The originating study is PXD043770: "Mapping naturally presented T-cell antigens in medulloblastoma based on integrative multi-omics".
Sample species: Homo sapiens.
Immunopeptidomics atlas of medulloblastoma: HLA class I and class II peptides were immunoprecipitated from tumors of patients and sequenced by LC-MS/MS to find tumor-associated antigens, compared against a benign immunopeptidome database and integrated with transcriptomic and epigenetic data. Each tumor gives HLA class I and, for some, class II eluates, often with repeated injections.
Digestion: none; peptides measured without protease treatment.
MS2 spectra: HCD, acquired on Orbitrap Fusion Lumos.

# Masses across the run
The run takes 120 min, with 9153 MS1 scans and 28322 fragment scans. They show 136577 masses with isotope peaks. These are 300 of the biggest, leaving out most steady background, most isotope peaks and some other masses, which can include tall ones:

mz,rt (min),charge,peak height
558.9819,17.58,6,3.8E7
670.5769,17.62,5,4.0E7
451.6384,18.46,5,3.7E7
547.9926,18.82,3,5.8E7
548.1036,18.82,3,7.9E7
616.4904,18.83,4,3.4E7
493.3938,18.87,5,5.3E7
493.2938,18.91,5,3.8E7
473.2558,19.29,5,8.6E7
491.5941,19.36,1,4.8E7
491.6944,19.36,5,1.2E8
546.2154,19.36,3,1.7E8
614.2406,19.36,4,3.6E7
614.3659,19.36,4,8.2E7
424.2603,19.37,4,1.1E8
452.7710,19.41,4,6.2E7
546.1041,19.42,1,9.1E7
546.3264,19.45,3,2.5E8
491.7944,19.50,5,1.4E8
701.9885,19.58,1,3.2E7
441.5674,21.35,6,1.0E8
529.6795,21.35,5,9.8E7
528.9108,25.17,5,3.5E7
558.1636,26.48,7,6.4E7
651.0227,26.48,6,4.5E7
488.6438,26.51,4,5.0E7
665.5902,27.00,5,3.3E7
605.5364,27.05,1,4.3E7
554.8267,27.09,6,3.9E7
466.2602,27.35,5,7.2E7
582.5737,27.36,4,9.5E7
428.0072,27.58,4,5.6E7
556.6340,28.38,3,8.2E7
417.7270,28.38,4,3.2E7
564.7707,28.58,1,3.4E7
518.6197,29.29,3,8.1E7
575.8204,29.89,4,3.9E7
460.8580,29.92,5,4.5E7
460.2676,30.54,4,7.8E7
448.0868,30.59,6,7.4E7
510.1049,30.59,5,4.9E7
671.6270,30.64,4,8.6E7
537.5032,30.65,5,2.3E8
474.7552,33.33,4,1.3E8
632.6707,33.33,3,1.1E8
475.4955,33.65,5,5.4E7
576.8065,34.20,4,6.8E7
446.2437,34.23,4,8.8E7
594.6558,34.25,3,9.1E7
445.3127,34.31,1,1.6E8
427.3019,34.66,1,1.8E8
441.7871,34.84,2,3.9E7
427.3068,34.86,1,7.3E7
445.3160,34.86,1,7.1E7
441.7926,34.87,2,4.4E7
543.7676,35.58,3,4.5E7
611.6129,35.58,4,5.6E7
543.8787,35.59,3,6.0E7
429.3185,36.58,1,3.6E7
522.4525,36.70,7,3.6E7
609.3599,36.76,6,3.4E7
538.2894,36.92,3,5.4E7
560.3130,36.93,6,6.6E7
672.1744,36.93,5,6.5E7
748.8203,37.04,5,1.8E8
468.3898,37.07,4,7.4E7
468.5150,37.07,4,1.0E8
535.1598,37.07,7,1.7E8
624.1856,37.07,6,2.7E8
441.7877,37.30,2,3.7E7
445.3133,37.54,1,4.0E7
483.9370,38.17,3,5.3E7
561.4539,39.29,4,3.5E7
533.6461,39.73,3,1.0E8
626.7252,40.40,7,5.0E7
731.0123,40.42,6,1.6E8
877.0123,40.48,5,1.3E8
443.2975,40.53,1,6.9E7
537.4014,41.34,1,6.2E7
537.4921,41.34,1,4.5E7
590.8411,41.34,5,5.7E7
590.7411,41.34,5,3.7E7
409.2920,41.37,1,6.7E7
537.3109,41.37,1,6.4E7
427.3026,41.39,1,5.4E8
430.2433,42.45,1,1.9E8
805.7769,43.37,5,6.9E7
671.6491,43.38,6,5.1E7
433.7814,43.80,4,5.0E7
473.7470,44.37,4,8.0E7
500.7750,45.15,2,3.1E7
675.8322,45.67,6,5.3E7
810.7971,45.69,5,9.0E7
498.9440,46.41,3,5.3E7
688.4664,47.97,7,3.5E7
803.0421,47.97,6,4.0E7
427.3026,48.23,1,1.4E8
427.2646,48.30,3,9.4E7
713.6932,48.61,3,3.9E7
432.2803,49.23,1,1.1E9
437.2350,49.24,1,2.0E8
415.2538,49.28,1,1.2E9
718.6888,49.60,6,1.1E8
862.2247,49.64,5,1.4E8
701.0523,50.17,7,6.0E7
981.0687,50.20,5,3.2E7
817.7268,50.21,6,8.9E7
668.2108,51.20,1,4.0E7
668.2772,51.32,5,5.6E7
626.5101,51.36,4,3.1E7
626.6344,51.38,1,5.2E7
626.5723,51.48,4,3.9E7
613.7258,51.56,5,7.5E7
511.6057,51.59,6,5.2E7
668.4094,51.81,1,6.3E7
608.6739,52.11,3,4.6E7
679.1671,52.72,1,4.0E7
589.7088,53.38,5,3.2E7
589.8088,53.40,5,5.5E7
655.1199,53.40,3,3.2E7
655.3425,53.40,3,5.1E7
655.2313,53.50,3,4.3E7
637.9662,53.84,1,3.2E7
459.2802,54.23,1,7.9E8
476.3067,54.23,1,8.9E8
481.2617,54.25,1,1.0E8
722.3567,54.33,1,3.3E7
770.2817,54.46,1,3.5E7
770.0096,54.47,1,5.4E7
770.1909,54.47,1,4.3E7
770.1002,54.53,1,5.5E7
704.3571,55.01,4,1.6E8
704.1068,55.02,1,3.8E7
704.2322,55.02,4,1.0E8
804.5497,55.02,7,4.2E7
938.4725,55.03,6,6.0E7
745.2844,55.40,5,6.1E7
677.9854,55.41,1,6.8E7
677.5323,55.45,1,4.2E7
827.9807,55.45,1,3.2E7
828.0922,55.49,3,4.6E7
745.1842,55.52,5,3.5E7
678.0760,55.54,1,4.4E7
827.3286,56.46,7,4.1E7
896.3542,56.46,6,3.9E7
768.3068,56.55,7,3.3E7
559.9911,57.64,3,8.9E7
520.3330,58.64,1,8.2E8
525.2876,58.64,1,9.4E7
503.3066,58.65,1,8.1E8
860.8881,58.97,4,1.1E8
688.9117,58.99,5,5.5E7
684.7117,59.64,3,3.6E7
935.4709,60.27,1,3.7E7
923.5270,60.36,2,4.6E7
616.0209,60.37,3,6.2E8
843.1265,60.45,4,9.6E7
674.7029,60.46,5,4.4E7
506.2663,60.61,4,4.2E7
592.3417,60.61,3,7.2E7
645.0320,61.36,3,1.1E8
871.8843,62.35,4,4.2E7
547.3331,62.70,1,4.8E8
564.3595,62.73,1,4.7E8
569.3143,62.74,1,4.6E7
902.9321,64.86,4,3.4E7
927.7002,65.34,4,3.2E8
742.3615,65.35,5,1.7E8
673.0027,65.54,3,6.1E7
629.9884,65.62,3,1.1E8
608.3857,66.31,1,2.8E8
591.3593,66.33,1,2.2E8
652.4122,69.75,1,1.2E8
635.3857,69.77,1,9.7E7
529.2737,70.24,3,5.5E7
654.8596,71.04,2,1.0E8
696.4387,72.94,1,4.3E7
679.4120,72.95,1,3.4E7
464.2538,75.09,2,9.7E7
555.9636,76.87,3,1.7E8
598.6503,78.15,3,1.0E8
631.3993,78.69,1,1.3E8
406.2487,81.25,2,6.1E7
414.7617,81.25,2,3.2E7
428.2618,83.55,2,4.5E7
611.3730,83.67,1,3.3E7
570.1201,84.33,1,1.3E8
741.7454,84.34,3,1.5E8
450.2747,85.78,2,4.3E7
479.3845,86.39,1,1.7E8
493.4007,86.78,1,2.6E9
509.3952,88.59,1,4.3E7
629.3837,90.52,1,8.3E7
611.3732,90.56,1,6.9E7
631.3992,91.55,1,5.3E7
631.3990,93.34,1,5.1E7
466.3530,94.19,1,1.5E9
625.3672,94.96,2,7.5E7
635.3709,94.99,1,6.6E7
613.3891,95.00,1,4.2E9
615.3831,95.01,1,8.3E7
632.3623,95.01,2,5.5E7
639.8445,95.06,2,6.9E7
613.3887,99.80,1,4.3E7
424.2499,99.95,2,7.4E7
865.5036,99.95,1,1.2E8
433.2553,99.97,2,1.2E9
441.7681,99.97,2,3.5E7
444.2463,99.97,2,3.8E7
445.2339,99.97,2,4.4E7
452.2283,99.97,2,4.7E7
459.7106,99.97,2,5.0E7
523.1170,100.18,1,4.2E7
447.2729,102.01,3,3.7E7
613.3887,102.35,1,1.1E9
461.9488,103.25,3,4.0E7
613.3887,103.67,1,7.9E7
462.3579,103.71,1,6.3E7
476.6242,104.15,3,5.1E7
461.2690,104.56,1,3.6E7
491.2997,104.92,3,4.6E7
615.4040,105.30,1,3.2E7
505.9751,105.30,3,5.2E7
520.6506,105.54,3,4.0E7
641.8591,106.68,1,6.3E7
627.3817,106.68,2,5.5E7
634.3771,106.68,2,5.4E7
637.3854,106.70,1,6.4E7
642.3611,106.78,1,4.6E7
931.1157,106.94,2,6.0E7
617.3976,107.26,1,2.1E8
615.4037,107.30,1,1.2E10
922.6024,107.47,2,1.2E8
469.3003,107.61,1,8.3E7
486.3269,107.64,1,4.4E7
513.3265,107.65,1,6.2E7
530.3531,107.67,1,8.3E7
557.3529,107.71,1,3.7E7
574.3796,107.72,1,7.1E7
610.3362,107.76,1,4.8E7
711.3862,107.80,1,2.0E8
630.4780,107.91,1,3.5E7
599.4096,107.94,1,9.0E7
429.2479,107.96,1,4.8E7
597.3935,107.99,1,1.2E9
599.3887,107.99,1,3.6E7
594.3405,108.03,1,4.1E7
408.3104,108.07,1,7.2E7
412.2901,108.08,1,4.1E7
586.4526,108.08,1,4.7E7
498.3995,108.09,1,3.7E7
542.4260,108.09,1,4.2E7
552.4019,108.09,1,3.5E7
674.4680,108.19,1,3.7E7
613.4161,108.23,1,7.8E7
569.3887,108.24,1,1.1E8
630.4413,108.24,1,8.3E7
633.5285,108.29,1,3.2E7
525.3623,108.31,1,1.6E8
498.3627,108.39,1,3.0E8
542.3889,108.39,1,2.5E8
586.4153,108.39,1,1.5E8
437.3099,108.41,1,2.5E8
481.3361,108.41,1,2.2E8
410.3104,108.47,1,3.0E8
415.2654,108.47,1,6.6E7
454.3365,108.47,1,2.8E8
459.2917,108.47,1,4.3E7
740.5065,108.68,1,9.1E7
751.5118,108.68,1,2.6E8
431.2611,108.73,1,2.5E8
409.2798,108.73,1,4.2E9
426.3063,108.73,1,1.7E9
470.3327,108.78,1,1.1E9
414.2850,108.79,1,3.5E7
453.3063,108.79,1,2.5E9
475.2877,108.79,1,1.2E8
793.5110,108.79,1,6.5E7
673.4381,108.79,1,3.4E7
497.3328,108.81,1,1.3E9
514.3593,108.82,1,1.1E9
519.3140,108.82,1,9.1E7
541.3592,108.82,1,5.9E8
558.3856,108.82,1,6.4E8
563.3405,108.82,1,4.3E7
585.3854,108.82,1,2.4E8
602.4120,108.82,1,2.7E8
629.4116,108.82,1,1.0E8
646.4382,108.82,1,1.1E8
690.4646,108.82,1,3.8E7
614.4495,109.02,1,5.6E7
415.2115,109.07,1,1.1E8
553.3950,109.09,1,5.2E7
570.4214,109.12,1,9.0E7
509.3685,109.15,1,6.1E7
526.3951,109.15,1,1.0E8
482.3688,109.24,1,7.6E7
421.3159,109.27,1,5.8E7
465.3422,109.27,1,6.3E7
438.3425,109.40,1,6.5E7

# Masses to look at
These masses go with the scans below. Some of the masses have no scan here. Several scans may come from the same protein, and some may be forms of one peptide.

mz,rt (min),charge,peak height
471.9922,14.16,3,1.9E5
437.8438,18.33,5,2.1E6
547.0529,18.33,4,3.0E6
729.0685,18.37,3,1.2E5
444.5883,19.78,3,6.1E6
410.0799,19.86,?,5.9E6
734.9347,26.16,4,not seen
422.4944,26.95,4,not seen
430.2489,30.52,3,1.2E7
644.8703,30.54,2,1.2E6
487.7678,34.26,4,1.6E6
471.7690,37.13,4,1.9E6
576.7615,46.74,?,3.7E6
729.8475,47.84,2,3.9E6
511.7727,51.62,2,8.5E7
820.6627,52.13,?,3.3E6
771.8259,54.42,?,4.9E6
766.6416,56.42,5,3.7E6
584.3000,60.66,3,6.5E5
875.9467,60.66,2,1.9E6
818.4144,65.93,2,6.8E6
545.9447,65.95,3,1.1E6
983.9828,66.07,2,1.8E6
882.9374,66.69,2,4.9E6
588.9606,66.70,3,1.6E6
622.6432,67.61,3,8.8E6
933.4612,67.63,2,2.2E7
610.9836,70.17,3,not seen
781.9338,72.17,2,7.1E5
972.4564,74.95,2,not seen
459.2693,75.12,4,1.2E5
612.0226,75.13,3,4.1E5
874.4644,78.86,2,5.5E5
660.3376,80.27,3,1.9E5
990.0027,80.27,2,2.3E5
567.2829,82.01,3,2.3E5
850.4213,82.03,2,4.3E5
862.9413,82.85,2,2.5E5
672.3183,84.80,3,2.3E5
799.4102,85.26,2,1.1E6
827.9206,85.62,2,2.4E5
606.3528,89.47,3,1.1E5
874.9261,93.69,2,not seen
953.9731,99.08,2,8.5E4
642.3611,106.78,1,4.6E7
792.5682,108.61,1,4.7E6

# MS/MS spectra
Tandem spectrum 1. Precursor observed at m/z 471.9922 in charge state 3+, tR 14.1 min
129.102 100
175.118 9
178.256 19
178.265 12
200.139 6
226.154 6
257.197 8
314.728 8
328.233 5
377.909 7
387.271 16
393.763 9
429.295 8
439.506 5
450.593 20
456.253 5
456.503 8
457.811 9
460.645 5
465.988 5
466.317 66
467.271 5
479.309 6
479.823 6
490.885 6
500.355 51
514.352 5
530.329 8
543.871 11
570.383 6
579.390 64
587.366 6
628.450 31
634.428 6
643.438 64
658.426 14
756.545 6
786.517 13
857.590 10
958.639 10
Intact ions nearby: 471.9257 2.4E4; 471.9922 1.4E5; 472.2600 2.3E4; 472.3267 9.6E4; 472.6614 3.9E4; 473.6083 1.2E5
Interpretation: KKAKTTKKIVLR
Est. probability: 99%
Runners-up: none found
Protein: Large ribosomal subunit protein eL42 (RPL36A, P83881) (or a close relative)
Assigned peaks: y1 175.118; y3 387.271; y4 500.355; y5 628.450; y5(2+) 314.728; y6 756.545; y7 857.590; y7(2+) 429.295; y8 958.639; y8(2+) 479.823; y9(2+) 543.871; y10(2+) 579.390; y11(2+) 643.438; b2 257.197; b2(2+) 129.102; b3 328.233; b6 658.426; b7 786.517; b7(2+) 393.763; b8(2+) 457.811; b9(2+) 514.352; y10-H2O(2+) 570.383; y11-H2O(2+) 634.428; precursor-H2O(3+) 465.988; precursor-NH3(3+) 466.317; internal KA 200.139

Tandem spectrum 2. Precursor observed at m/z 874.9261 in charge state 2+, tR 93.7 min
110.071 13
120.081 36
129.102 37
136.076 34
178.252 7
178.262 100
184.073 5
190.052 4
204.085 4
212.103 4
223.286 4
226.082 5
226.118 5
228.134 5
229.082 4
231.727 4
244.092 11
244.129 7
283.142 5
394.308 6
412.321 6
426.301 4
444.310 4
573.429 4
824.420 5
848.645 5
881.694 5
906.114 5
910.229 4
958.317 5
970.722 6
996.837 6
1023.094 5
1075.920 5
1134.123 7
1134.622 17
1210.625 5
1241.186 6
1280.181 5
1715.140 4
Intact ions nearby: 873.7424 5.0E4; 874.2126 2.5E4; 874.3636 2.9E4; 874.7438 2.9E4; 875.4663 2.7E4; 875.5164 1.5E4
Interpretation: no confident match

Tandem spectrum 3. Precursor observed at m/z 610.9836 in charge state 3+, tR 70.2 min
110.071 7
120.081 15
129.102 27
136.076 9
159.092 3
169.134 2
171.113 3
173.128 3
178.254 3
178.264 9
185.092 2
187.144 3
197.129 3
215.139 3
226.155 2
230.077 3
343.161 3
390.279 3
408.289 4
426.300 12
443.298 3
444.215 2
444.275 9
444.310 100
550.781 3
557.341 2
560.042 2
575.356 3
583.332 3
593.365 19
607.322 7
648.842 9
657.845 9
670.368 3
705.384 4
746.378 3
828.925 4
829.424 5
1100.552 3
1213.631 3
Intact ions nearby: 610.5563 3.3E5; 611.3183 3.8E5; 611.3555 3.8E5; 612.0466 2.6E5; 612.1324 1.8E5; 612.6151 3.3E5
Interpretation: GKFHISPEGFLTINDVG
Est. probability: 90%
Runners-up: none found
Protein: Peroxidasin homolog (PXDN, Q92626)
Assigned peaks: b5 583.332; b6 670.368; b10 1100.552; b10(2+) 550.781; b11 1213.631; b11(2+) 607.322; b12(2+) 657.845; b15(2+) 828.925; b12-H2O(2+) 648.842; b13-H2O(2+) 705.384; internal IND 343.161; immonium H 110.071; immonium F 120.081; b15(2+) iso1 829.424

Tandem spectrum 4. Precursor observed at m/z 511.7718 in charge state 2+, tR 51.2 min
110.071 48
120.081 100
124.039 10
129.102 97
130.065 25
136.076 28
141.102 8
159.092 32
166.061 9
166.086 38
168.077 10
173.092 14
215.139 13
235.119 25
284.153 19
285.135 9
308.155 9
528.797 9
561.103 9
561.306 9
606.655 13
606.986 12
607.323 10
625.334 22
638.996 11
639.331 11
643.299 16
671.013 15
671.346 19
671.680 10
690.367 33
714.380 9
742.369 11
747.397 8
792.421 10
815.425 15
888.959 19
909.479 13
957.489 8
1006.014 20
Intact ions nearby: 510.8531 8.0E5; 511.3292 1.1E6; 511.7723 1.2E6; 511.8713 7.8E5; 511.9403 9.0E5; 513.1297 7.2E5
Interpretation: unassigned

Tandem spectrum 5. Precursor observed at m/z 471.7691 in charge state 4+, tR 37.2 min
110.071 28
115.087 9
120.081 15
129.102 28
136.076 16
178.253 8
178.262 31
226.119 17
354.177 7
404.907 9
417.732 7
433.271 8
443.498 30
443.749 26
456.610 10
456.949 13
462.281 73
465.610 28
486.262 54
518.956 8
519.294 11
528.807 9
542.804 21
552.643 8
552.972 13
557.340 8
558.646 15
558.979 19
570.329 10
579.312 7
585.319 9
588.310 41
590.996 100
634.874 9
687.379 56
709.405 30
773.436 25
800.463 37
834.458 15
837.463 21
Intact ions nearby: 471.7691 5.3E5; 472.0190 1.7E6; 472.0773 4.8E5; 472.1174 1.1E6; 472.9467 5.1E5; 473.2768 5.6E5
Interpretation: LPQQPRNLHLVSRQPT
Est. probability: 98%
Runners-up: none found
Protein: Tyrosine-protein kinase receptor UFO (AXL, P30530)
Assigned peaks: y5 588.310; y6 687.379; y7 800.463; y12(2+) 709.405; y13(2+) 773.436; y14(2+) 837.463; y14(3+) 558.646; y15(3+) 590.996; y15(4+) 443.498; b7 834.458; b7(2+) 417.732; b9(2+) 542.804; internal PQ 226.119; internal PQQ 354.177; immonium H 110.071; y15(4+) iso1 443.749; y14(3+) iso1 558.979

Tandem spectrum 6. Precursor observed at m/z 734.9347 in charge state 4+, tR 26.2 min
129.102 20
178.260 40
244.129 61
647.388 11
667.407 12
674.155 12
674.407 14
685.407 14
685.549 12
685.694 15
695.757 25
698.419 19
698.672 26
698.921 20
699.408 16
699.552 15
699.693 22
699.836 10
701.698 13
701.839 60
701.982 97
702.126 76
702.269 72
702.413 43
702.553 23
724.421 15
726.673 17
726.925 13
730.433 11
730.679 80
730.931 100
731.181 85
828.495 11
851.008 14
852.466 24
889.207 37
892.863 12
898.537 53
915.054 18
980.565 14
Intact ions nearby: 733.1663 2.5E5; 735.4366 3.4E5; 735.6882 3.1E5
Interpretation: SSHKTFRIKRFLAKKQKQNRPIPQ
Est. probability: 90%
Runners-up: none found
Protein: Large ribosomal subunit protein eL39 (RPL39, P62891)
Assigned peaks: y2 244.129; y7 852.466; y8 980.565; b14(2+) 851.008; b15(2+) 915.054; b17(3+) 695.757; b20(3+) 828.495; b22(3+) 898.537; precursor-H2O(4+) 730.433; precursor-NH3(4+) 730.679; precursor-NH3(4+) iso1 730.931; precursor-NH3(4+) iso2 731.181

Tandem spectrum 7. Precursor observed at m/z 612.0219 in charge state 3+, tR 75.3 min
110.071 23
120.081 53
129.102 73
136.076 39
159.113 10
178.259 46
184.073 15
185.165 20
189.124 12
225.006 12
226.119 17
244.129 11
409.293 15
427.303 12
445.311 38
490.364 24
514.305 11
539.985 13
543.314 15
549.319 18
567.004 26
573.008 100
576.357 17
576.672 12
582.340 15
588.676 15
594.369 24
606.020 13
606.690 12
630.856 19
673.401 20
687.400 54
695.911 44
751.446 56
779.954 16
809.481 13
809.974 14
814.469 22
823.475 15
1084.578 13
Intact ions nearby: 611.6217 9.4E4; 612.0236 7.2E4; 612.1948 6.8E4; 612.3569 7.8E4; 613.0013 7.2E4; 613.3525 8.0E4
Interpretation: ARVWSLMRFLIKGSVA
Est. probability: 90%
Runners-up: none found
Protein: MICOS complex subunit MIC13 (MICOS13, Q5XKP0)
Assigned peaks: y2 189.124; b10(2+) 630.856; b11(2+) 687.400; b12(2+) 751.446; b13(2+) 779.954; b14(2+) 823.475; b14-H2O(2+) 814.469; precursor-H2O(3+) 606.020; internal GSV-H2O 226.119; internal GSV 244.129; immonium F 120.081

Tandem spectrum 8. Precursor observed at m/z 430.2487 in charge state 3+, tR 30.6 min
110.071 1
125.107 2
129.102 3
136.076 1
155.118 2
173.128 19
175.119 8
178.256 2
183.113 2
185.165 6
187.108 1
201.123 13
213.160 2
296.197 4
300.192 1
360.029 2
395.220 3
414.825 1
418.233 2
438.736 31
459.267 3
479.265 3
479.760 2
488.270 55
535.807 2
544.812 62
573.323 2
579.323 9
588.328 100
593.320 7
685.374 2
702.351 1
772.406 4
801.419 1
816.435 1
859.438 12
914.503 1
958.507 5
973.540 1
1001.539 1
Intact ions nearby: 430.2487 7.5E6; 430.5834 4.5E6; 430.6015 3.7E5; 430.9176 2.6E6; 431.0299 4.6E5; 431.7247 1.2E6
Interpretation: LSIVSSSRGQVR
Est. probability: 99%
Runners-up: none found
Protein: Complement C1q subcomponent subunit A (C1QA, P02745)
Assigned peaks: y1 175.119; y4 459.267; y7(2+) 395.220; y8(2+) 438.736; y9(2+) 488.270; y10(2+) 544.812; y11(2+) 588.328; b2 201.123; y6-NH3 685.374; y7-NH3 772.406; y8-NH3 859.438; y9-NH3 958.507; y9-H2O(2+) 479.265; y9-NH3(2+) 479.760; y10-H2O(2+) 535.807; y11-H2O(2+) 579.323; b2-H2O 183.113; b3-H2O 296.197; a2 173.128; internal IV-CO 185.165; internal VS 187.108; internal IV 213.160; internal SIV 300.192

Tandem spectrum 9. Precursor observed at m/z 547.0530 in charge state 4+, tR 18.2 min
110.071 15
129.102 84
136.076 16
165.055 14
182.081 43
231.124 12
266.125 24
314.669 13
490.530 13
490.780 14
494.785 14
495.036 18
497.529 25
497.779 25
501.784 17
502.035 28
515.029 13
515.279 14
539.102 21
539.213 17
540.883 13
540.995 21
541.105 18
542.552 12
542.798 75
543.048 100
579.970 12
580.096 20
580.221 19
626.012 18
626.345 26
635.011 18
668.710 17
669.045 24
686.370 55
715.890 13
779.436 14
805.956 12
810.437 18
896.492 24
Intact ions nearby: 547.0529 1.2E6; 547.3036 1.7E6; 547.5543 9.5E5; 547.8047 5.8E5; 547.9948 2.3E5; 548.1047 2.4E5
Interpretation: KHQPHKVTQYKKGKDSLY
Est. probability: 90%
Runners-up: none found
Protein: Large ribosomal subunit protein eL42 (RPL36A, P83881) (or a close relative)
Assigned peaks: y1 182.081; y7 810.437; y13(2+) 779.436; y15(2+) 896.492; y17(3+) 686.370; y17(4+) 515.029; b5(2+) 314.669; b17(3+) 668.710; precursor-H2O(4+) 542.552; immonium H 110.071; immonium Y 136.076; y17(4+) iso1 515.279; b17(3+) iso1 669.045

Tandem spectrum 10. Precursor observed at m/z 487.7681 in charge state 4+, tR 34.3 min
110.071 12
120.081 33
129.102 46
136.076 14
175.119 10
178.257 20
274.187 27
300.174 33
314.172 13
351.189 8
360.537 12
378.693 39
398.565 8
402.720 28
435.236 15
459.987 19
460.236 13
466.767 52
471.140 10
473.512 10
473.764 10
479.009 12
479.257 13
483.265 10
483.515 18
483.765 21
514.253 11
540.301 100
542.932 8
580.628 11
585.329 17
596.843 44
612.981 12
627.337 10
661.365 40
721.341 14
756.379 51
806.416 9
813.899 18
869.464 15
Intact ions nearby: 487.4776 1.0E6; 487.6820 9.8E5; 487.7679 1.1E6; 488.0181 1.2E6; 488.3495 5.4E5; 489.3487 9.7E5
Interpretation: GHRYIEIFKSSRAEVR
Est. probability: 99%
Runners-up: none found
Protein: Heterogeneous nuclear ribonucleoprotein H (HNRNPH1, P31943) (or a close relative)
Assigned peaks: y1 175.119; y2 274.187; y7(2+) 402.720; y8(2+) 466.767; y9(2+) 540.301; y9(3+) 360.537; y10(2+) 596.843; y11(2+) 661.365; y14(3+) 585.329; y15(4+) 473.512; b3 351.189; b4 514.253; b5 627.337; b5(2+) 314.172; b6 756.379; b6(2+) 378.693; b7 869.464; b7(2+) 435.236; precursor-H2O(4+) 483.265; precursor-NH3(4+) 483.515; immonium H 110.071; immonium F 120.081; immonium Y 136.076; y15(4+) iso1 473.764; precursor-NH3(4+) iso1 483.765

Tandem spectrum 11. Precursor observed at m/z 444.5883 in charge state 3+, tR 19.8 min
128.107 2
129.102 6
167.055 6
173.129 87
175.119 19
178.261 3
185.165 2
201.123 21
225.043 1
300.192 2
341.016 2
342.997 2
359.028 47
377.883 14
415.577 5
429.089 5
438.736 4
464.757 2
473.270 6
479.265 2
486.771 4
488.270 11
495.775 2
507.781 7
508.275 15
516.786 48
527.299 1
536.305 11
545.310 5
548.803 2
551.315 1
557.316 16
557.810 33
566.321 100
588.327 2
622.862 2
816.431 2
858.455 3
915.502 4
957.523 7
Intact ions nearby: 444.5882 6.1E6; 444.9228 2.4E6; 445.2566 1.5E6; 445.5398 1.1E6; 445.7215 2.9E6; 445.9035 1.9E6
Interpretation: SIVSSSRGQVRR
Est. probability: 90%
Runners-up: none found
Protein: Complement C1q subcomponent subunit A (C1QA, P02745)
Assigned peaks: y1 175.119; y8(2+) 473.270; y9(2+) 516.786; y10(2+) 566.321; y10(3+) 377.883; y11(2+) 622.862; y11(3+) 415.577; b2 201.123; b3 300.192; y8-NH3(2+) 464.757; y9-H2O(2+) 507.781; y9-NH3(2+) 508.275; y10-H2O(2+) 557.316; y10-NH3(2+) 557.810; a2 173.129

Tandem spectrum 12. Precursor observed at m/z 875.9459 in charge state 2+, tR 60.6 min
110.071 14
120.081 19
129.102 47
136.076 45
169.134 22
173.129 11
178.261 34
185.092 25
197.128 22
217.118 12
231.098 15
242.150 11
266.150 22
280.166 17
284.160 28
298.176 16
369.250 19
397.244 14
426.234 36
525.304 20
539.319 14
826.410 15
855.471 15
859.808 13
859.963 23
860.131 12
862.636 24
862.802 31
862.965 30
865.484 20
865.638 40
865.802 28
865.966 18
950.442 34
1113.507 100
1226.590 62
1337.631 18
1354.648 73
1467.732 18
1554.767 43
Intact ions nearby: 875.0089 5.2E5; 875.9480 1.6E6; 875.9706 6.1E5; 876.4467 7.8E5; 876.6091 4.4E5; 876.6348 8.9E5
Interpretation: VPSIQIYSSRELEET
Est. probability: 99%
Runners-up: none found
Protein: CLIP-associating protein 2 (CLASP2, O75122)
Assigned peaks: y8 950.442; y9 1113.507; y10 1226.590; y11 1354.648; y12 1467.732; y13 1554.767; y14(2+) 826.410; b2 197.128; b3 284.160; b4 397.244; b5 525.304; y2-H2O 231.098; y11-NH3 1337.631; b3-H2O 266.150; a2 169.134; a4 369.250; internal PS 185.092; internal IQ 242.150; internal PSI-H2O 280.166; internal PSI 298.176; internal PSIQ 426.234; internal PSIQI 539.319; immonium Y 136.076

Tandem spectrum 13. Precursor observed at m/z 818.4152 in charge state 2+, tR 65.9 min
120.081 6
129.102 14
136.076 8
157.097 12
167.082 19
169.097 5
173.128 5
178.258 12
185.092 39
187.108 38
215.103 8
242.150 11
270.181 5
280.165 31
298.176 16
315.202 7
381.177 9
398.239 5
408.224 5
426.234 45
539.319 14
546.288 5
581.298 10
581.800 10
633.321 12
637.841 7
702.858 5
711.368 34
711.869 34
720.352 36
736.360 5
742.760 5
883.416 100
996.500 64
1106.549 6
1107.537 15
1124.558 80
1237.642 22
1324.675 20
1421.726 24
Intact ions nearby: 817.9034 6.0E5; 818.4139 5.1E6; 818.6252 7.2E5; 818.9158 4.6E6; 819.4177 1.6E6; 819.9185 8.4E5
Interpretation: DVPSIQIYSSRELE
Est. probability: 99%
Runners-up: none found
Protein: CLIP-associating protein 2 (CLASP2, O75122)
Assigned peaks: y4 546.288; y5 633.321; y6 720.352; y7 883.416; y8 996.500; y9 1124.558; y10 1237.642; y11 1324.675; y12 1421.726; y12(2+) 711.368; b2 215.103; y9-H2O 1106.549; y9-NH3 1107.537; y12-NH3(2+) 702.858; b4-H2O 381.177; a2 187.108; internal PS-CO 157.097; internal PS-H2O 167.082; internal PS 185.092; internal IQ 242.150; internal PSI-H2O 280.165; internal PSI 298.176; internal PSIQ 426.234; internal PSIQI 539.319; immonium Y 136.076; y12(2+) iso1 711.869

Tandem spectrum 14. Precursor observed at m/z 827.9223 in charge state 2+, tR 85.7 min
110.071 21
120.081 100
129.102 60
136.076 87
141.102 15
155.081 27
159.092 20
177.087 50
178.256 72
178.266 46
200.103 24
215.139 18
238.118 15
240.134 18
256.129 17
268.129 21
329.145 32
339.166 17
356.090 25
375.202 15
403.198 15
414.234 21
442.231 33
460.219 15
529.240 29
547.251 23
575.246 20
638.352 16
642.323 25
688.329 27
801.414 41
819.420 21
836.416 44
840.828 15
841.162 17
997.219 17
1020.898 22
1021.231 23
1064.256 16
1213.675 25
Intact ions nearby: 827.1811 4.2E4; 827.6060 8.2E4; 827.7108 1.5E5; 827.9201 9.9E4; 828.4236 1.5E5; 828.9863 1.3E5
Interpretation: AGAEILTYPSAFGSITG
Est. probability: 90%
Runners-up: none found
Protein: Deaminated glutathione amidase (NIT1, Q86X76)
Assigned peaks: y2 177.087; y9 836.416; b3 200.103; b4 329.145; b5 442.231; b8 819.420; b7-H2O 638.352; b8-H2O 801.414; a5 414.234; internal PSA-H2O 238.118; internal PSA 256.129; internal PSAF 403.198; internal PSAFG 460.219; internal PSAFGS 547.251; immonium F 120.081; immonium Y 136.076

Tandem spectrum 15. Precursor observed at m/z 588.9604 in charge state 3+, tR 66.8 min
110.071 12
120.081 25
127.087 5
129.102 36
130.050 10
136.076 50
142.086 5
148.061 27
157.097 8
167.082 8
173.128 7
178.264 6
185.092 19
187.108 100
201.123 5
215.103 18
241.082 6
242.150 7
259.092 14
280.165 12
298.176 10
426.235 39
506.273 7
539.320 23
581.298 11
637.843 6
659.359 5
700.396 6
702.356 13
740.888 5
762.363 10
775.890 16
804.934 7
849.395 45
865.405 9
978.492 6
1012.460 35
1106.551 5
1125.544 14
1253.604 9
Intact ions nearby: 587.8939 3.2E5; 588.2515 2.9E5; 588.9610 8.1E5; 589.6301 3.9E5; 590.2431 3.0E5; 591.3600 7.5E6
Against scan 13, the neutral mass is about 129.04 Da heavier. Shared peaks include that scan's b2. Shifted by that mass: scan 13's y5 to 762.363 (y6 here), y6 to 849.395 (y7 here), y7 to 1012.460 (y8 here), y8 to 1125.544 (y9 here), y9 to 1253.604 (y10 here).
Interpretation: DVPSIQIYSSRELEE
Est. probability: 99%
Runners-up: none found
Protein: CLIP-associating protein 2 (CLASP2, O75122)
Assigned peaks: y1 148.061; y6 762.363; y7 849.395; y8 1012.460; y9 1125.544; y10 1253.604; y13(2+) 775.890; b2 215.103; y1-H2O 130.050; y2-H2O 259.092; a2 187.108; internal PS-CO 157.097; internal PS-H2O 167.082; internal SI-CO 173.128; internal PS 185.092; internal SI 201.123; internal IQ 242.150; internal PSI-H2O 280.165; internal PSI 298.176; internal PSIQ 426.235; internal PSIQI 539.320; immonium Y 136.076

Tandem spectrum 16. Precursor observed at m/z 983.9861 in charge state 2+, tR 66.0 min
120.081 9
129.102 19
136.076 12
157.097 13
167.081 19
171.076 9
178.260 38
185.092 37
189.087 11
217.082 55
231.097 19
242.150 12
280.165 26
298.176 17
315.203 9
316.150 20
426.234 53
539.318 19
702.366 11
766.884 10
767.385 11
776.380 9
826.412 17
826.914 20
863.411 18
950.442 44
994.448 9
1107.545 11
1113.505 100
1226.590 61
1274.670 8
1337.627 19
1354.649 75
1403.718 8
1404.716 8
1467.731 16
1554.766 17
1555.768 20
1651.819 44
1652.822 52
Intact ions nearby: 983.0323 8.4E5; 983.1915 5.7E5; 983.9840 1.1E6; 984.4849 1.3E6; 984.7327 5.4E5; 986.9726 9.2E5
Compared with scan 12, this peptide measures about 216.08 Da heavier. Shared peaks include scan 12's y8, y9, y10, y11, y12, y13 and y14(2+).
Interpretation: TDVPSIQIYSSRELEET
Est. probability: 99%
Runners-up: none found
Protein: CLIP-associating protein 2 (CLASP2, O75122)
Assigned peaks: y6 776.380; y7 863.411; y8 950.442; y9 1113.505; y10 1226.590; y11 1354.649; y12 1467.731; y13 1554.766; y14 1651.819; y14(2+) 826.412; b2 217.082; b3 316.150; y2-H2O 231.097; y11-NH3 1337.627; a2 189.087; internal PS-CO 157.097; internal PS-H2O 167.081; internal PS 185.092; internal IQ 242.150; internal PSI-H2O 280.165; internal PSI 298.176; internal PSIQ 426.234; internal PSIQI 539.318; immonium Y 136.076; y14(2+) iso1 826.914; y13 iso1 1555.768; y14 iso1 1652.822

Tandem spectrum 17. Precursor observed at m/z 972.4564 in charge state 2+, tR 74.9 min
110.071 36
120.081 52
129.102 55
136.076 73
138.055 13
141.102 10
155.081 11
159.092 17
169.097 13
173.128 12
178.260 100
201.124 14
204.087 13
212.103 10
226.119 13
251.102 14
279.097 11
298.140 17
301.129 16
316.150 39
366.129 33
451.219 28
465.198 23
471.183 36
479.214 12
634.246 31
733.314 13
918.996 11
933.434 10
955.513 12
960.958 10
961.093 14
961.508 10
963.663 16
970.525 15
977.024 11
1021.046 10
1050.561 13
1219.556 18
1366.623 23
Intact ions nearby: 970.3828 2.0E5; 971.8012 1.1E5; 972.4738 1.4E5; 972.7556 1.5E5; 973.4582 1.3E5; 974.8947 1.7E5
Interpretation: ISDYVFNTASLVYHEEG
Est. probability: 99%
Runners-up: none found
Protein: Lipopolysaccharide-binding protein (LBP, P18428)
Assigned peaks: y4 471.183; y5 634.246; y6 733.314; y8 933.434; y11 1219.556; y12 1366.623; b2 201.124; b3 316.150; b4 479.214; b3-H2O 298.140; a2 173.128; a4 451.219; internal DY-CO 251.102; internal DY 279.097; internal YH 301.129; internal SDY 366.129; internal SDYV 465.198; immonium H 110.071; immonium F 120.081; immonium Y 136.076

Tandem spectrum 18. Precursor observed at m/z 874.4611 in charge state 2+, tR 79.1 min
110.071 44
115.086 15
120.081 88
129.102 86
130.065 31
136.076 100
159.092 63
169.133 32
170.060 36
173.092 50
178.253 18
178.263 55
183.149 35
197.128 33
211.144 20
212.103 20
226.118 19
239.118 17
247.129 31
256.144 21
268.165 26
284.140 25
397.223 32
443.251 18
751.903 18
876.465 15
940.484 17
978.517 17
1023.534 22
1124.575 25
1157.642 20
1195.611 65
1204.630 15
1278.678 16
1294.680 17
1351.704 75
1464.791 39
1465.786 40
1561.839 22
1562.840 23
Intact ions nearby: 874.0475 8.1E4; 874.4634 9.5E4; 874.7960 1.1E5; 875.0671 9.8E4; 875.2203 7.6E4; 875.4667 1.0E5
Interpretation: WPLGVATYRNFPVVE
Est. probability: 99%
Runners-up: none found
Protein: Ribitol-5-phosphate xylosyltransferase 1 (RXYLT1, Q9Y2B1)
Assigned peaks: y2 247.129; y4 443.251; y8 1023.534; y9 1124.575; y10 1195.611; y11 1294.680; y12 1351.704; y13 1464.791; y14 1561.839; b2 284.140; b3 397.223; a2 256.144; internal PV-CO 169.133; internal AT 173.092; internal PL-CO 183.149; internal PV 197.128; internal PL 211.144; internal PLG 268.165; immonium F 120.081; immonium Y 136.076; immonium W 159.092; y13 iso1 1465.786; y14 iso1 1562.840

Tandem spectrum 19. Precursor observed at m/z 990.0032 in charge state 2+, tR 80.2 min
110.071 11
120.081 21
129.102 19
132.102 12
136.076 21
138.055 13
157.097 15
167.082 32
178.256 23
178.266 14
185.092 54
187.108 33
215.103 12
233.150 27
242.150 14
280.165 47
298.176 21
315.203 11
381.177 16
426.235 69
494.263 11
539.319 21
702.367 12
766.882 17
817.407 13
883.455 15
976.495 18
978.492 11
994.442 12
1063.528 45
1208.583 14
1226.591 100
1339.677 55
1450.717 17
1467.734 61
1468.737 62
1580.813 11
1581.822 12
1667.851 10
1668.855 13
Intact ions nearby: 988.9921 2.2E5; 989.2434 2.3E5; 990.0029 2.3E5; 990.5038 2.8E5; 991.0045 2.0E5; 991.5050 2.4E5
Compared with scan 15, the neutral mass is about 214.13 Da heavier. Recurring here: scan 15's b2. Shifted by that mass: scan 15's y6 to 976.495 (y8 here), y7 to 1063.528 (y9 here), y8 to 1226.591 (y10 here), y9 to 1339.677 (y11 here), y10 to 1467.734 (y12 here).
Interpretation: DVPSIQIYSSRELEETL
Est. probability: 99%
Runners-up: none found
Protein: CLIP-associating protein 2 (CLASP2, O75122)
Assigned peaks: y1 132.102; y2 233.150; y8 976.495; y9 1063.528; y10 1226.591; y11 1339.677; y12 1467.734; y13 1580.813; y14 1667.851; b2 215.103; y10-H2O 1208.583; y12-NH3 1450.717; b4-H2O 381.177; b5-H2O 494.263; a2 187.108; internal PS-CO 157.097; internal PS-H2O 167.082; internal PS 185.092; internal IQ 242.150; internal PSI-H2O 280.165; internal PSI 298.176; internal PSIQ 426.235; internal PSIQI 539.319; immonium Y 136.076; y12 iso1 1468.737; y13 iso1 1581.822; y14 iso1 1668.855

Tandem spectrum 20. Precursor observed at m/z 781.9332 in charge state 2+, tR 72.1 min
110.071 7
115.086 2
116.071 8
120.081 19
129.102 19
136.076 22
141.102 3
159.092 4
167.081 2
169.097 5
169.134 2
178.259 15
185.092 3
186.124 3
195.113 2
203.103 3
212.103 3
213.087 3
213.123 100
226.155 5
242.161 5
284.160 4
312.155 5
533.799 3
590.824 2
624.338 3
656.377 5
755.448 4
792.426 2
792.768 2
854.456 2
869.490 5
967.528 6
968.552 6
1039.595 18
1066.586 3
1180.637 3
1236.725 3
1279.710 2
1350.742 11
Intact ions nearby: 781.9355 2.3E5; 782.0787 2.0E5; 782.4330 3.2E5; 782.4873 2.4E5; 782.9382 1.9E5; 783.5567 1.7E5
Interpretation: DPVPKSPFVVNVAPP
Est. probability: 99%
Runners-up: none found
Protein: Filamin-C (FLNC, Q14315)
Assigned peaks: y1 116.071; y2 213.123; y3 284.160; b2 213.087; b3 312.155; b6 624.338; b9 967.528; b10 1066.586; b10(2+) 533.799; b11 1180.637; b11(2+) 590.824; b12 1279.710; b13 1350.742; y2-H2O 195.113; a2 185.092; internal AP-CO 141.102; internal AP 169.097; internal PK 226.155; internal PKSPFV 656.377; immonium F 120.081

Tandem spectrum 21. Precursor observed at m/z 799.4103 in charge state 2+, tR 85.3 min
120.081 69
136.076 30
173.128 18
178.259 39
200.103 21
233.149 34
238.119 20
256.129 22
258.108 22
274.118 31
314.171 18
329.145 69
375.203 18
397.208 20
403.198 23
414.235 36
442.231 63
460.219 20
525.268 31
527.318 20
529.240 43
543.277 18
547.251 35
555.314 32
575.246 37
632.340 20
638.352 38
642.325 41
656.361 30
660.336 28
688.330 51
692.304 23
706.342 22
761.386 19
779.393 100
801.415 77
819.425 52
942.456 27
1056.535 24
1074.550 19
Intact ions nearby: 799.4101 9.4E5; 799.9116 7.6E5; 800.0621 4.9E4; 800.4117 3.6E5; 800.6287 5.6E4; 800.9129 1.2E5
Compared with scan 14, the neutral mass is about 57.02 Da lighter. Shared peaks include scan 14's b3, b4, b5 and b8. Shifted by that mass: scan 14's y9 to 779.393 (y8 here).
Interpretation: AGAEILTYPSAFGSIT
Est. probability: 99%
Runners-up: none found
Protein: Deaminated glutathione amidase (NIT1, Q86X76)
Assigned peaks: y2 233.149; y8 779.393; y9 942.456; b3 200.103; b4 329.145; b5 442.231; b6 555.314; b7 656.361; b8 819.425; b11 1074.550; y8-H2O 761.386; b7-H2O 638.352; b8-H2O 801.415; b11-H2O 1056.535; a5 414.235; a6 527.318; internal PSA-H2O 238.119; internal PSA 256.129; internal GAE 258.108; internal AEI 314.171; internal PSAF 403.198; internal PSAFG 460.219; internal PSAFGS 547.251; immonium F 120.081; immonium Y 136.076

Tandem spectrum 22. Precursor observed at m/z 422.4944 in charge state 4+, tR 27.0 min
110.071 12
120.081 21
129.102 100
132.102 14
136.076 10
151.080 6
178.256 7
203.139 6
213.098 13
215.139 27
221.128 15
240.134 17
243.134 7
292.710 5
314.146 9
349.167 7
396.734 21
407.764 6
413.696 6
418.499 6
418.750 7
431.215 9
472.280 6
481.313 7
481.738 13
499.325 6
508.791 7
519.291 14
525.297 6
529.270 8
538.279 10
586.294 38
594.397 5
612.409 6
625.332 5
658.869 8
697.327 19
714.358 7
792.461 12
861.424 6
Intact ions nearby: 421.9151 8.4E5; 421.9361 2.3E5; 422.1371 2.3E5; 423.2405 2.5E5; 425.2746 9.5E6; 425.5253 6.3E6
Interpretation: IEKKILTFQGSKTHG
Est. probability: 99%
Runners-up: none found
Protein: Neuronal cell adhesion molecule (NRCAM, Q92823)
Assigned peaks: y2 213.098; y3 314.146; y5 529.270; y6 586.294; y7 714.358; y8 861.424; y8(2+) 431.215; y9(2+) 481.738; y10(2+) 538.279; y12(2+) 658.869; y14(3+) 525.297; b2 243.134; b4 499.325; b5 612.409; y7-NH3 697.327; y7-NH3(2+) 349.167; b4-H2O 481.313; b5-H2O 594.397; a2 215.139; immonium H 110.071; immonium F 120.081

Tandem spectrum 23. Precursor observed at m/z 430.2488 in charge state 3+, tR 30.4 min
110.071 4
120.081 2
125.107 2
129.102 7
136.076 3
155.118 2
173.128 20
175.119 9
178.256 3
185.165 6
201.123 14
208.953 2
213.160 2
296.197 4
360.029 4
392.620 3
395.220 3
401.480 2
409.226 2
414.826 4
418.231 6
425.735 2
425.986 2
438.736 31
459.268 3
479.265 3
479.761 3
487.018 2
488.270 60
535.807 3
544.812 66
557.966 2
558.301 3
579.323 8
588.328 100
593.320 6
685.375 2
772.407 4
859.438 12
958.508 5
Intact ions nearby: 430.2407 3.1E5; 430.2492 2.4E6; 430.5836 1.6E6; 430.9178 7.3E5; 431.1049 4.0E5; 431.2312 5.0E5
Same precursor as scan 8 and at about the same time. Shared peaks include that scan's b2, y1, y4, y7(2+), y8(2+), y9(2+), y10(2+) and y11(2+).
Interpretation: LSIVSSSRGQVR
Est. probability: 99%
Runners-up: none found
Protein: Complement C1q subcomponent subunit A (C1QA, P02745)
Assigned peaks: y1 175.119; y4 459.268; y7(2+) 395.220; y8(2+) 438.736; y9(2+) 488.270; y10(2+) 544.812; y11(2+) 588.328; b2 201.123; y6-NH3 685.375; y7-NH3 772.407; y8-NH3 859.438; y9-NH3 958.508; y9-H2O(2+) 479.265; y9-NH3(2+) 479.761; y10-H2O(2+) 535.807; y11-H2O(2+) 579.323; b3-H2O 296.197; a2 173.128; internal IV-CO 185.165; internal IV 213.160

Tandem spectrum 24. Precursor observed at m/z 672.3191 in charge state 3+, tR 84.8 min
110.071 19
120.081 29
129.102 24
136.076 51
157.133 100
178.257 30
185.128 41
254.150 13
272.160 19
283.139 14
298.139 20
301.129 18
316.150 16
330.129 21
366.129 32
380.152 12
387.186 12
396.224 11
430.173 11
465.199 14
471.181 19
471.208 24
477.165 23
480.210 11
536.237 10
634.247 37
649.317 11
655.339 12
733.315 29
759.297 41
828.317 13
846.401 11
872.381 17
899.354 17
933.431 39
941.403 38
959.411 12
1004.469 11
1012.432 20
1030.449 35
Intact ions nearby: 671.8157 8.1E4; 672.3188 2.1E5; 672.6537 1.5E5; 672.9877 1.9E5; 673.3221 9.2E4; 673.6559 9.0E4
Against scan 17, this peptide measures about 71.04 Da heavier. The peaks in common include scan 17's y4, y5, y6 and y8. Moved by the same mass: scan 17's b2 to 272.160 (b3 here), b3 to 387.186 (b4 here).
Interpretation: AISDYVFNTASLVYHEEG
Est. probability: 99%
Runners-up: none found
Protein: Lipopolysaccharide-binding protein (LBP, P18428)
Assigned peaks: y4 471.181; y5 634.247; y6 733.315; y7 846.401; y8 933.431; y9 1004.469; b2 185.128; b3 272.160; b4 387.186; b6 649.317; b3-H2O 254.150; a2 157.133; internal ISD-H2O 298.139; internal YH 301.129; internal ISD 316.150; internal SDY 366.129; internal YHE 430.173; internal SDYV 465.199; immonium H 110.071; immonium F 120.081; immonium Y 136.076

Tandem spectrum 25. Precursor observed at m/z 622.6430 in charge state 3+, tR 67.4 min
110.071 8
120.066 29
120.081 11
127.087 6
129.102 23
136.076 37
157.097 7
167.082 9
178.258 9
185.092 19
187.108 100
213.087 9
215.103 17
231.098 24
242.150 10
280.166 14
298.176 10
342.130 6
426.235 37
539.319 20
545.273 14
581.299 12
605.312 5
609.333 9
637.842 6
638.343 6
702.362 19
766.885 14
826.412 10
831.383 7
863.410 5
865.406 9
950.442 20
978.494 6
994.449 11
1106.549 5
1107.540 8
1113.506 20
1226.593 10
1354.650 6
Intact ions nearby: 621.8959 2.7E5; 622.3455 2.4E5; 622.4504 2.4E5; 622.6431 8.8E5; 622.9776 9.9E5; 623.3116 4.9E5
Compared with scan 15, this peptide measures about 101.05 Da heavier. The peaks in common include that scan's b2. Shifted by that mass: scan 15's y6 to 863.410 (y7 here), y7 to 950.442 (y8 here), y8 to 1113.506 (y9 here), y9 to 1226.593 (y10 here), y10 to 1354.650 (y11 here).
Interpretation: DVPSIQIYSSRELEET
Est. probability: 90%
Runners-up: none found
Protein: CLIP-associating protein 2 (CLASP2, O75122)
Assigned peaks: y1 120.066; y7 863.410; y8 950.442; y9 1113.506; y10 1226.593; y11 1354.650; y14(2+) 826.412; b2 215.103; y2-H2O 231.098; a2 187.108; internal PS-CO 157.097; internal PS-H2O 167.082; internal PS 185.092; internal IQ 242.150; internal PSI-H2O 280.166; internal PSI 298.176; internal PSIQ 426.235; internal PSIQI 539.319; immonium Y 136.076

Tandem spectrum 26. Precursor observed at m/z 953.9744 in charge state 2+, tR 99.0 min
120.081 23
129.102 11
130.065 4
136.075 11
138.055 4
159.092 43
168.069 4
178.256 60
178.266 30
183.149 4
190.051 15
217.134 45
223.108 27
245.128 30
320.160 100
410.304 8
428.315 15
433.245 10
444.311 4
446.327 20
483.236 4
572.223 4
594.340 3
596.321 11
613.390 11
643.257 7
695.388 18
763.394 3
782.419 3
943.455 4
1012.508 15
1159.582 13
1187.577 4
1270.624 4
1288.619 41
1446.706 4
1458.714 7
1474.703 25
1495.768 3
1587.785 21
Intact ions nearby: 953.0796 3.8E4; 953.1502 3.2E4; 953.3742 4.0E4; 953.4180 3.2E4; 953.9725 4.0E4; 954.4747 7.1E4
Interpretation: TPFHLVSTEFEWLPFG
Est. probability: 99%
Runners-up: none found
Protein: Endosialin (CD248, Q9HCU0)
Assigned peaks: y2 223.108; y3 320.160; y4 433.245; b4 483.236; b5 596.321; b6 695.388; b7 782.419; b9 1012.508; b10 1159.582; b11 1288.619; b12 1474.703; b13 1587.785; a12 1446.706; internal PF-CO 217.134; internal PF 245.128; internal PFHLV 594.340; immonium F 120.081; immonium W 159.092

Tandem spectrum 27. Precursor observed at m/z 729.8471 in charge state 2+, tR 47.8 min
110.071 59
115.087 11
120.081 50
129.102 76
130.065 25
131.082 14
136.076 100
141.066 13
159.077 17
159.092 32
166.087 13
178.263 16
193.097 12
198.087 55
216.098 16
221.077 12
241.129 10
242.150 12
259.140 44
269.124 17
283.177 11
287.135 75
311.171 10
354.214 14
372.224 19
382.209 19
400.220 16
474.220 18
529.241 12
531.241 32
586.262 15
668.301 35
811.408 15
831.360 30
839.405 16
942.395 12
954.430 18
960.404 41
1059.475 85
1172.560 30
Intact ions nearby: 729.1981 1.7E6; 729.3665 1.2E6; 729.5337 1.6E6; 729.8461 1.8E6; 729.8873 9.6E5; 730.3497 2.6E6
Interpretation: GTGAIVEYHGPGVDS
Est. probability: 99%
Runners-up: none found
Protein: Aconitate hydratase, mitochondrial (ACO2, Q99798)
Assigned peaks: y2 221.077; y5 474.220; y6 531.241; y7 668.301; y8 831.360; y9 960.404; y10 1059.475; y11 1172.560; b2 159.077; b3 216.098; b4 287.135; b5 400.220; y9-H2O 942.395; b2-H2O 141.066; b3-H2O 198.087; b4-H2O 269.124; b5-H2O 382.209; a2 131.082; a4 259.140; a5 372.224; internal GAI 242.150; internal GPGV 311.171; internal VEYH 529.241; immonium H 110.071; immonium Y 136.076

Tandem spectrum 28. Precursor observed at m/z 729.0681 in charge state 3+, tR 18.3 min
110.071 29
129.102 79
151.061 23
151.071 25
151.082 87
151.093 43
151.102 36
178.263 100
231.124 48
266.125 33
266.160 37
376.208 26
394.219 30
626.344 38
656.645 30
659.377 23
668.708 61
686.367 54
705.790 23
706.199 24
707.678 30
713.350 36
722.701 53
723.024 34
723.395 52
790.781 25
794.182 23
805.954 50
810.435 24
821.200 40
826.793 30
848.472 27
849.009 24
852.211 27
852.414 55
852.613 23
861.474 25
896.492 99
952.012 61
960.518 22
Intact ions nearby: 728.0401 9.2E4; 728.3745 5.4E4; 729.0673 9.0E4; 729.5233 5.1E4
Same neutral mass as scan 9, at another charge and at about the same time. The peaks in common include scan 9's y7, y15(2+) and y17(3+).
Interpretation: KHQPHKVTQYKKGKDSLY
Est. probability: 60%
Runners-up: none found
Protein: Large ribosomal subunit protein eL42 (RPL36A, P83881) (or a close relative), if the peptide is right
Assigned peaks: y7 810.435; y15(2+) 896.492; y16(2+) 960.518; y17(3+) 686.367; b2 266.160; b3 394.219; y16-NH3(2+) 952.012; b3-H2O 376.208; precursor-NH3(3+) 723.395; immonium H 110.071

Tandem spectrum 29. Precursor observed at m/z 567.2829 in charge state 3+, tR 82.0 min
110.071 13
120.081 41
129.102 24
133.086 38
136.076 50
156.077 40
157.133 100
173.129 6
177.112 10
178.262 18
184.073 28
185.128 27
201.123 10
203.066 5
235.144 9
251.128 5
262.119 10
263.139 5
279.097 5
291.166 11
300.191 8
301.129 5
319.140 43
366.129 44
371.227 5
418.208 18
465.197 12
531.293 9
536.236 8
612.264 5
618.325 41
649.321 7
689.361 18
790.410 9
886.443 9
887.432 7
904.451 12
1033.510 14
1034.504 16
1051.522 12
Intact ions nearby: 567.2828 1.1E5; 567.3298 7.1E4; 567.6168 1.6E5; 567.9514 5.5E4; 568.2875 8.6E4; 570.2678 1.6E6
Relative to scan 24, the neutral mass is about 315.11 Da lighter. The peaks in common include that scan's b2 and b6. Shifted by that mass: scan 24's y4 to 156.077 (y1 here), y5 to 319.140 (y2 here), y6 to 418.208 (y3 here), y7 to 531.293 (y4 here), y8 to 618.325 (y5 here).
Interpretation: AISDYVFNTASLVYH
Est. probability: 99%
Runners-up: none found
Protein: Lipopolysaccharide-binding protein (LBP, P18428)
Assigned peaks: y1 156.077; y2 319.140; y3 418.208; y4 531.293; y5 618.325; y6 689.361; y7 790.410; y8 904.451; y9 1051.522; b2 185.128; b6 649.321; y2-H2O 301.129; y8-H2O 886.443; y8-NH3 887.432; y9-H2O 1033.510; a2 157.133; internal IS-CO 173.129; internal IS 201.123; internal SD 203.066; internal YV-CO 235.144; internal FN 262.119; internal YV 263.139; internal DY 279.097; internal SLV 300.191; internal SDY 366.129; internal ASLV 371.227; internal SDYV 465.197; immonium H 110.071; immonium F 120.081; immonium Y 136.076

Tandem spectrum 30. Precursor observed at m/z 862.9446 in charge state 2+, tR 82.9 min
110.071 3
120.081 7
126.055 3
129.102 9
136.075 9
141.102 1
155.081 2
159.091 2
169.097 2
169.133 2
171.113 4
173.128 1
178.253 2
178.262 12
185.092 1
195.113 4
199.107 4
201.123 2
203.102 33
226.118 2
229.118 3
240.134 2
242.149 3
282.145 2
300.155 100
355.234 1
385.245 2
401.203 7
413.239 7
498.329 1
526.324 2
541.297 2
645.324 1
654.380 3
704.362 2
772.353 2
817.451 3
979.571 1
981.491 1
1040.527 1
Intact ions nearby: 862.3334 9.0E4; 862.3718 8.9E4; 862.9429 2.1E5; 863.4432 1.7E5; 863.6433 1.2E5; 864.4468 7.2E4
Interpretation: LDALLQYTSYGVTPPS
Est. probability: 99%
Runners-up: none found
Protein: Membrane-bound transcription factor site-1 protease (MBTPS1, Q14703)
Assigned peaks: y2 203.102; y4 401.203; b2 229.118; b3 300.155; b4 413.239; b5 526.324; b6 654.380; b7 817.451; y2-H2O 185.092; b3-H2O 282.145; a2 201.123; a4 385.245; a5 498.329; internal TP-CO 171.113; internal PP 195.113; internal TP 199.107; internal LQ 242.149; internal LLQ 355.234; immonium Y 136.075

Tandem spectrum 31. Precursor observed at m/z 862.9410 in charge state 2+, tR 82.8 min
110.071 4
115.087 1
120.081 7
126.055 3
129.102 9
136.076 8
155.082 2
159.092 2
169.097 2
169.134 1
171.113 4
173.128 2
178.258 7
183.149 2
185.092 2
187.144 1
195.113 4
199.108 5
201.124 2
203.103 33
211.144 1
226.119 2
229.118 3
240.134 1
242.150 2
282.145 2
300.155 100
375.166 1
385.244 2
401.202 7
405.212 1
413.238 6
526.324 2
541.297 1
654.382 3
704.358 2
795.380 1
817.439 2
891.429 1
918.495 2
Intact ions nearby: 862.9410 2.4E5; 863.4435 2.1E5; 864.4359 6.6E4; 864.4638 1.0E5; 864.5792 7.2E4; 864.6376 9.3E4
The same precursor as scan 30 and at about the same time. Recurring here: that scan's b2, b3, b4, b5, b6, b7, y2 and y4.
Interpretation: LDALLQYTSYGVTPPS
Est. probability: 99%
Runners-up: none found
Protein: Membrane-bound transcription factor site-1 protease (MBTPS1, Q14703)
Assigned peaks: y2 203.103; y4 401.202; b2 229.118; b3 300.155; b4 413.238; b5 526.324; b6 654.382; b7 817.439; b8 918.495; y2-H2O 185.092; b3-H2O 282.145; a2 201.124; a4 385.244; internal TP-CO 171.113; internal PP 195.113; internal TP 199.108; internal LQ 242.150; internal LQY 405.212; immonium Y 136.076

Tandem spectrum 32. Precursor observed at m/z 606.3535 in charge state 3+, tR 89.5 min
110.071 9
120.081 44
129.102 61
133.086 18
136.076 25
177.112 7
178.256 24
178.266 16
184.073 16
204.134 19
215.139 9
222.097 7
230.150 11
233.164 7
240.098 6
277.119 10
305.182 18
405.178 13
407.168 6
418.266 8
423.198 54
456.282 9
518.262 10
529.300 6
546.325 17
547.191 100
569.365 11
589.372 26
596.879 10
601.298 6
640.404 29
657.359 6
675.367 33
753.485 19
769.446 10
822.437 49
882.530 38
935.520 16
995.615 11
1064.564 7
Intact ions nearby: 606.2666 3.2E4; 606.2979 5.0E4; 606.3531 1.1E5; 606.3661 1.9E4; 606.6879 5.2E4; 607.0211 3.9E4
Interpretation: LDKVLALELFEQITKG
Est. probability: 99%
Runners-up: none found
Protein: Interferon-induced, double-stranded RNA-activated protein kinase (EIF2AK2, P19525)
Assigned peaks: y2 204.134; y3 305.182; y4 418.266; y5 546.325; y6 675.367; y7 822.437; y8 935.520; y9 1064.564; b4 456.282; b5 569.365; b6 640.404; b7 753.485; b8 882.530; b9 995.615; y5-NH3 529.300; y6-H2O 657.359; internal IT 215.139; internal TK 230.150; internal FE 277.119; internal FEQ 405.178; internal LFEQ 518.262; immonium F 120.081

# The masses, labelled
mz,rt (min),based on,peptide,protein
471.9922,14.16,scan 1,KKAKTTKKIVLR,RPL36A (or a close relative)
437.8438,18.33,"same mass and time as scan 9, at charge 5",KHQPHKVTQYKKGKDSLY,RPL36A (or a close relative)
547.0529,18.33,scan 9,KHQPHKVTQYKKGKDSLY,RPL36A (or a close relative)
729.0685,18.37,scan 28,KHQPHKVTQYKKGKDSLY (uncertain),"RPL36A (or a close relative), if the peptide is right"
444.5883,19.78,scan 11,SIVSSSRGQVRR,C1QA
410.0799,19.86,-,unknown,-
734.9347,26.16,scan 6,SSHKTFRIKRFLAKKQKQNRPIPQ,RPL39
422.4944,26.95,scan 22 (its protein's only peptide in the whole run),IEKKILTFQGSKTHG,NRCAM (rests on one peptide)
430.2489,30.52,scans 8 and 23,LSIVSSSRGQVR,C1QA
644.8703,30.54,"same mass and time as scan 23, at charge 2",LSIVSSSRGQVR,C1QA
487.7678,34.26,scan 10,GHRYIEIFKSSRAEVR,HNRNPH1 (or a close relative)
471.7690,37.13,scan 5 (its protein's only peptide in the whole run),LPQQPRNLHLVSRQPT,AXL (rests on one peptide)
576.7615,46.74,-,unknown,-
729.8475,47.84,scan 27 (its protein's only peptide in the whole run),GTGAIVEYHGPGVDS,ACO2 (rests on one peptide)
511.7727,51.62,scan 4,unknown,-
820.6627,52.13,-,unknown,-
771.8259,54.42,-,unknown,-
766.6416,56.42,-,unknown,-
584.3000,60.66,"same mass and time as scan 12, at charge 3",VPSIQIYSSRELEET,CLASP2
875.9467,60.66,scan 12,VPSIQIYSSRELEET,CLASP2
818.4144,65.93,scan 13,DVPSIQIYSSRELE,CLASP2
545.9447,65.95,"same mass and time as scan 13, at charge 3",DVPSIQIYSSRELE,CLASP2
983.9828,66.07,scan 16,TDVPSIQIYSSRELEET,CLASP2
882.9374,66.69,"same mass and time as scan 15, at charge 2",DVPSIQIYSSRELEE,CLASP2
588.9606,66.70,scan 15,DVPSIQIYSSRELEE,CLASP2
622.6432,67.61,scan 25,DVPSIQIYSSRELEET,CLASP2
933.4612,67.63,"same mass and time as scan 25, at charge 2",DVPSIQIYSSRELEET,CLASP2
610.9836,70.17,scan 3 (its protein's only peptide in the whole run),GKFHISPEGFLTINDVG,PXDN (rests on one peptide)
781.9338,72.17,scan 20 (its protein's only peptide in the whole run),DPVPKSPFVVNVAPP,FLNC (rests on one peptide)
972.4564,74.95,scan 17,ISDYVFNTASLVYHEEG,LBP
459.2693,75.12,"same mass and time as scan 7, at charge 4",ARVWSLMRFLIKGSVA,MICOS13
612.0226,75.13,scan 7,ARVWSLMRFLIKGSVA,MICOS13
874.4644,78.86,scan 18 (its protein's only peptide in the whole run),WPLGVATYRNFPVVE,RXYLT1 (rests on one peptide)
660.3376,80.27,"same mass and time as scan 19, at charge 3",DVPSIQIYSSRELEETL,CLASP2
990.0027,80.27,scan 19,DVPSIQIYSSRELEETL,CLASP2
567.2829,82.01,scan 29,AISDYVFNTASLVYH,LBP
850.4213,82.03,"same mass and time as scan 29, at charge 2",AISDYVFNTASLVYH,LBP
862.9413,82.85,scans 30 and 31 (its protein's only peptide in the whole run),LDALLQYTSYGVTPPS,MBTPS1 (rests on one peptide)
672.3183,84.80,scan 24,AISDYVFNTASLVYHEEG,LBP
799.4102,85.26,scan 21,AGAEILTYPSAFGSIT,NIT1
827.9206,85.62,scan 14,AGAEILTYPSAFGSITG,NIT1
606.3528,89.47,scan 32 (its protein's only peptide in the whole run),LDKVLALELFEQITKG,EIF2AK2 (rests on one peptide)
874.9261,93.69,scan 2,unknown,-
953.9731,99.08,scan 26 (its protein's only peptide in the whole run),TPFHLVSTEFEWLPFG,CD248 (rests on one peptide)
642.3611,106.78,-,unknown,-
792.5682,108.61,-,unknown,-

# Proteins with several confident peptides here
- Scans 1 and 9: 2 peptides of Large ribosomal subunit protein eL42 (RPL36A, P83881). These scans cover residues 17-34 and 58-69 of its 106 residues. Each could also come from a close relative. Scan 28 may belong here too.
- Scans 8, 11 and 23: 2 peptides of Complement C1q subcomponent subunit A (C1QA, P02745). These scans cover residues 173-185 of its 245 residues.
- Scans 12, 13, 15, 16, 19 and 25: 6 peptides of CLIP-associating protein 2 (CLASP2, O75122). These scans cover residues 75-92 of its 1294 residues.
- Scans 14 and 21: 2 peptides of Deaminated glutathione amidase (NIT1, Q86X76). These scans cover residues 218-234 of its 327 residues.
- Scans 17, 24 and 29: 3 peptides of Lipopolysaccharide-binding protein (LBP, P18428). These scans cover residues 280-297 of its 481 residues.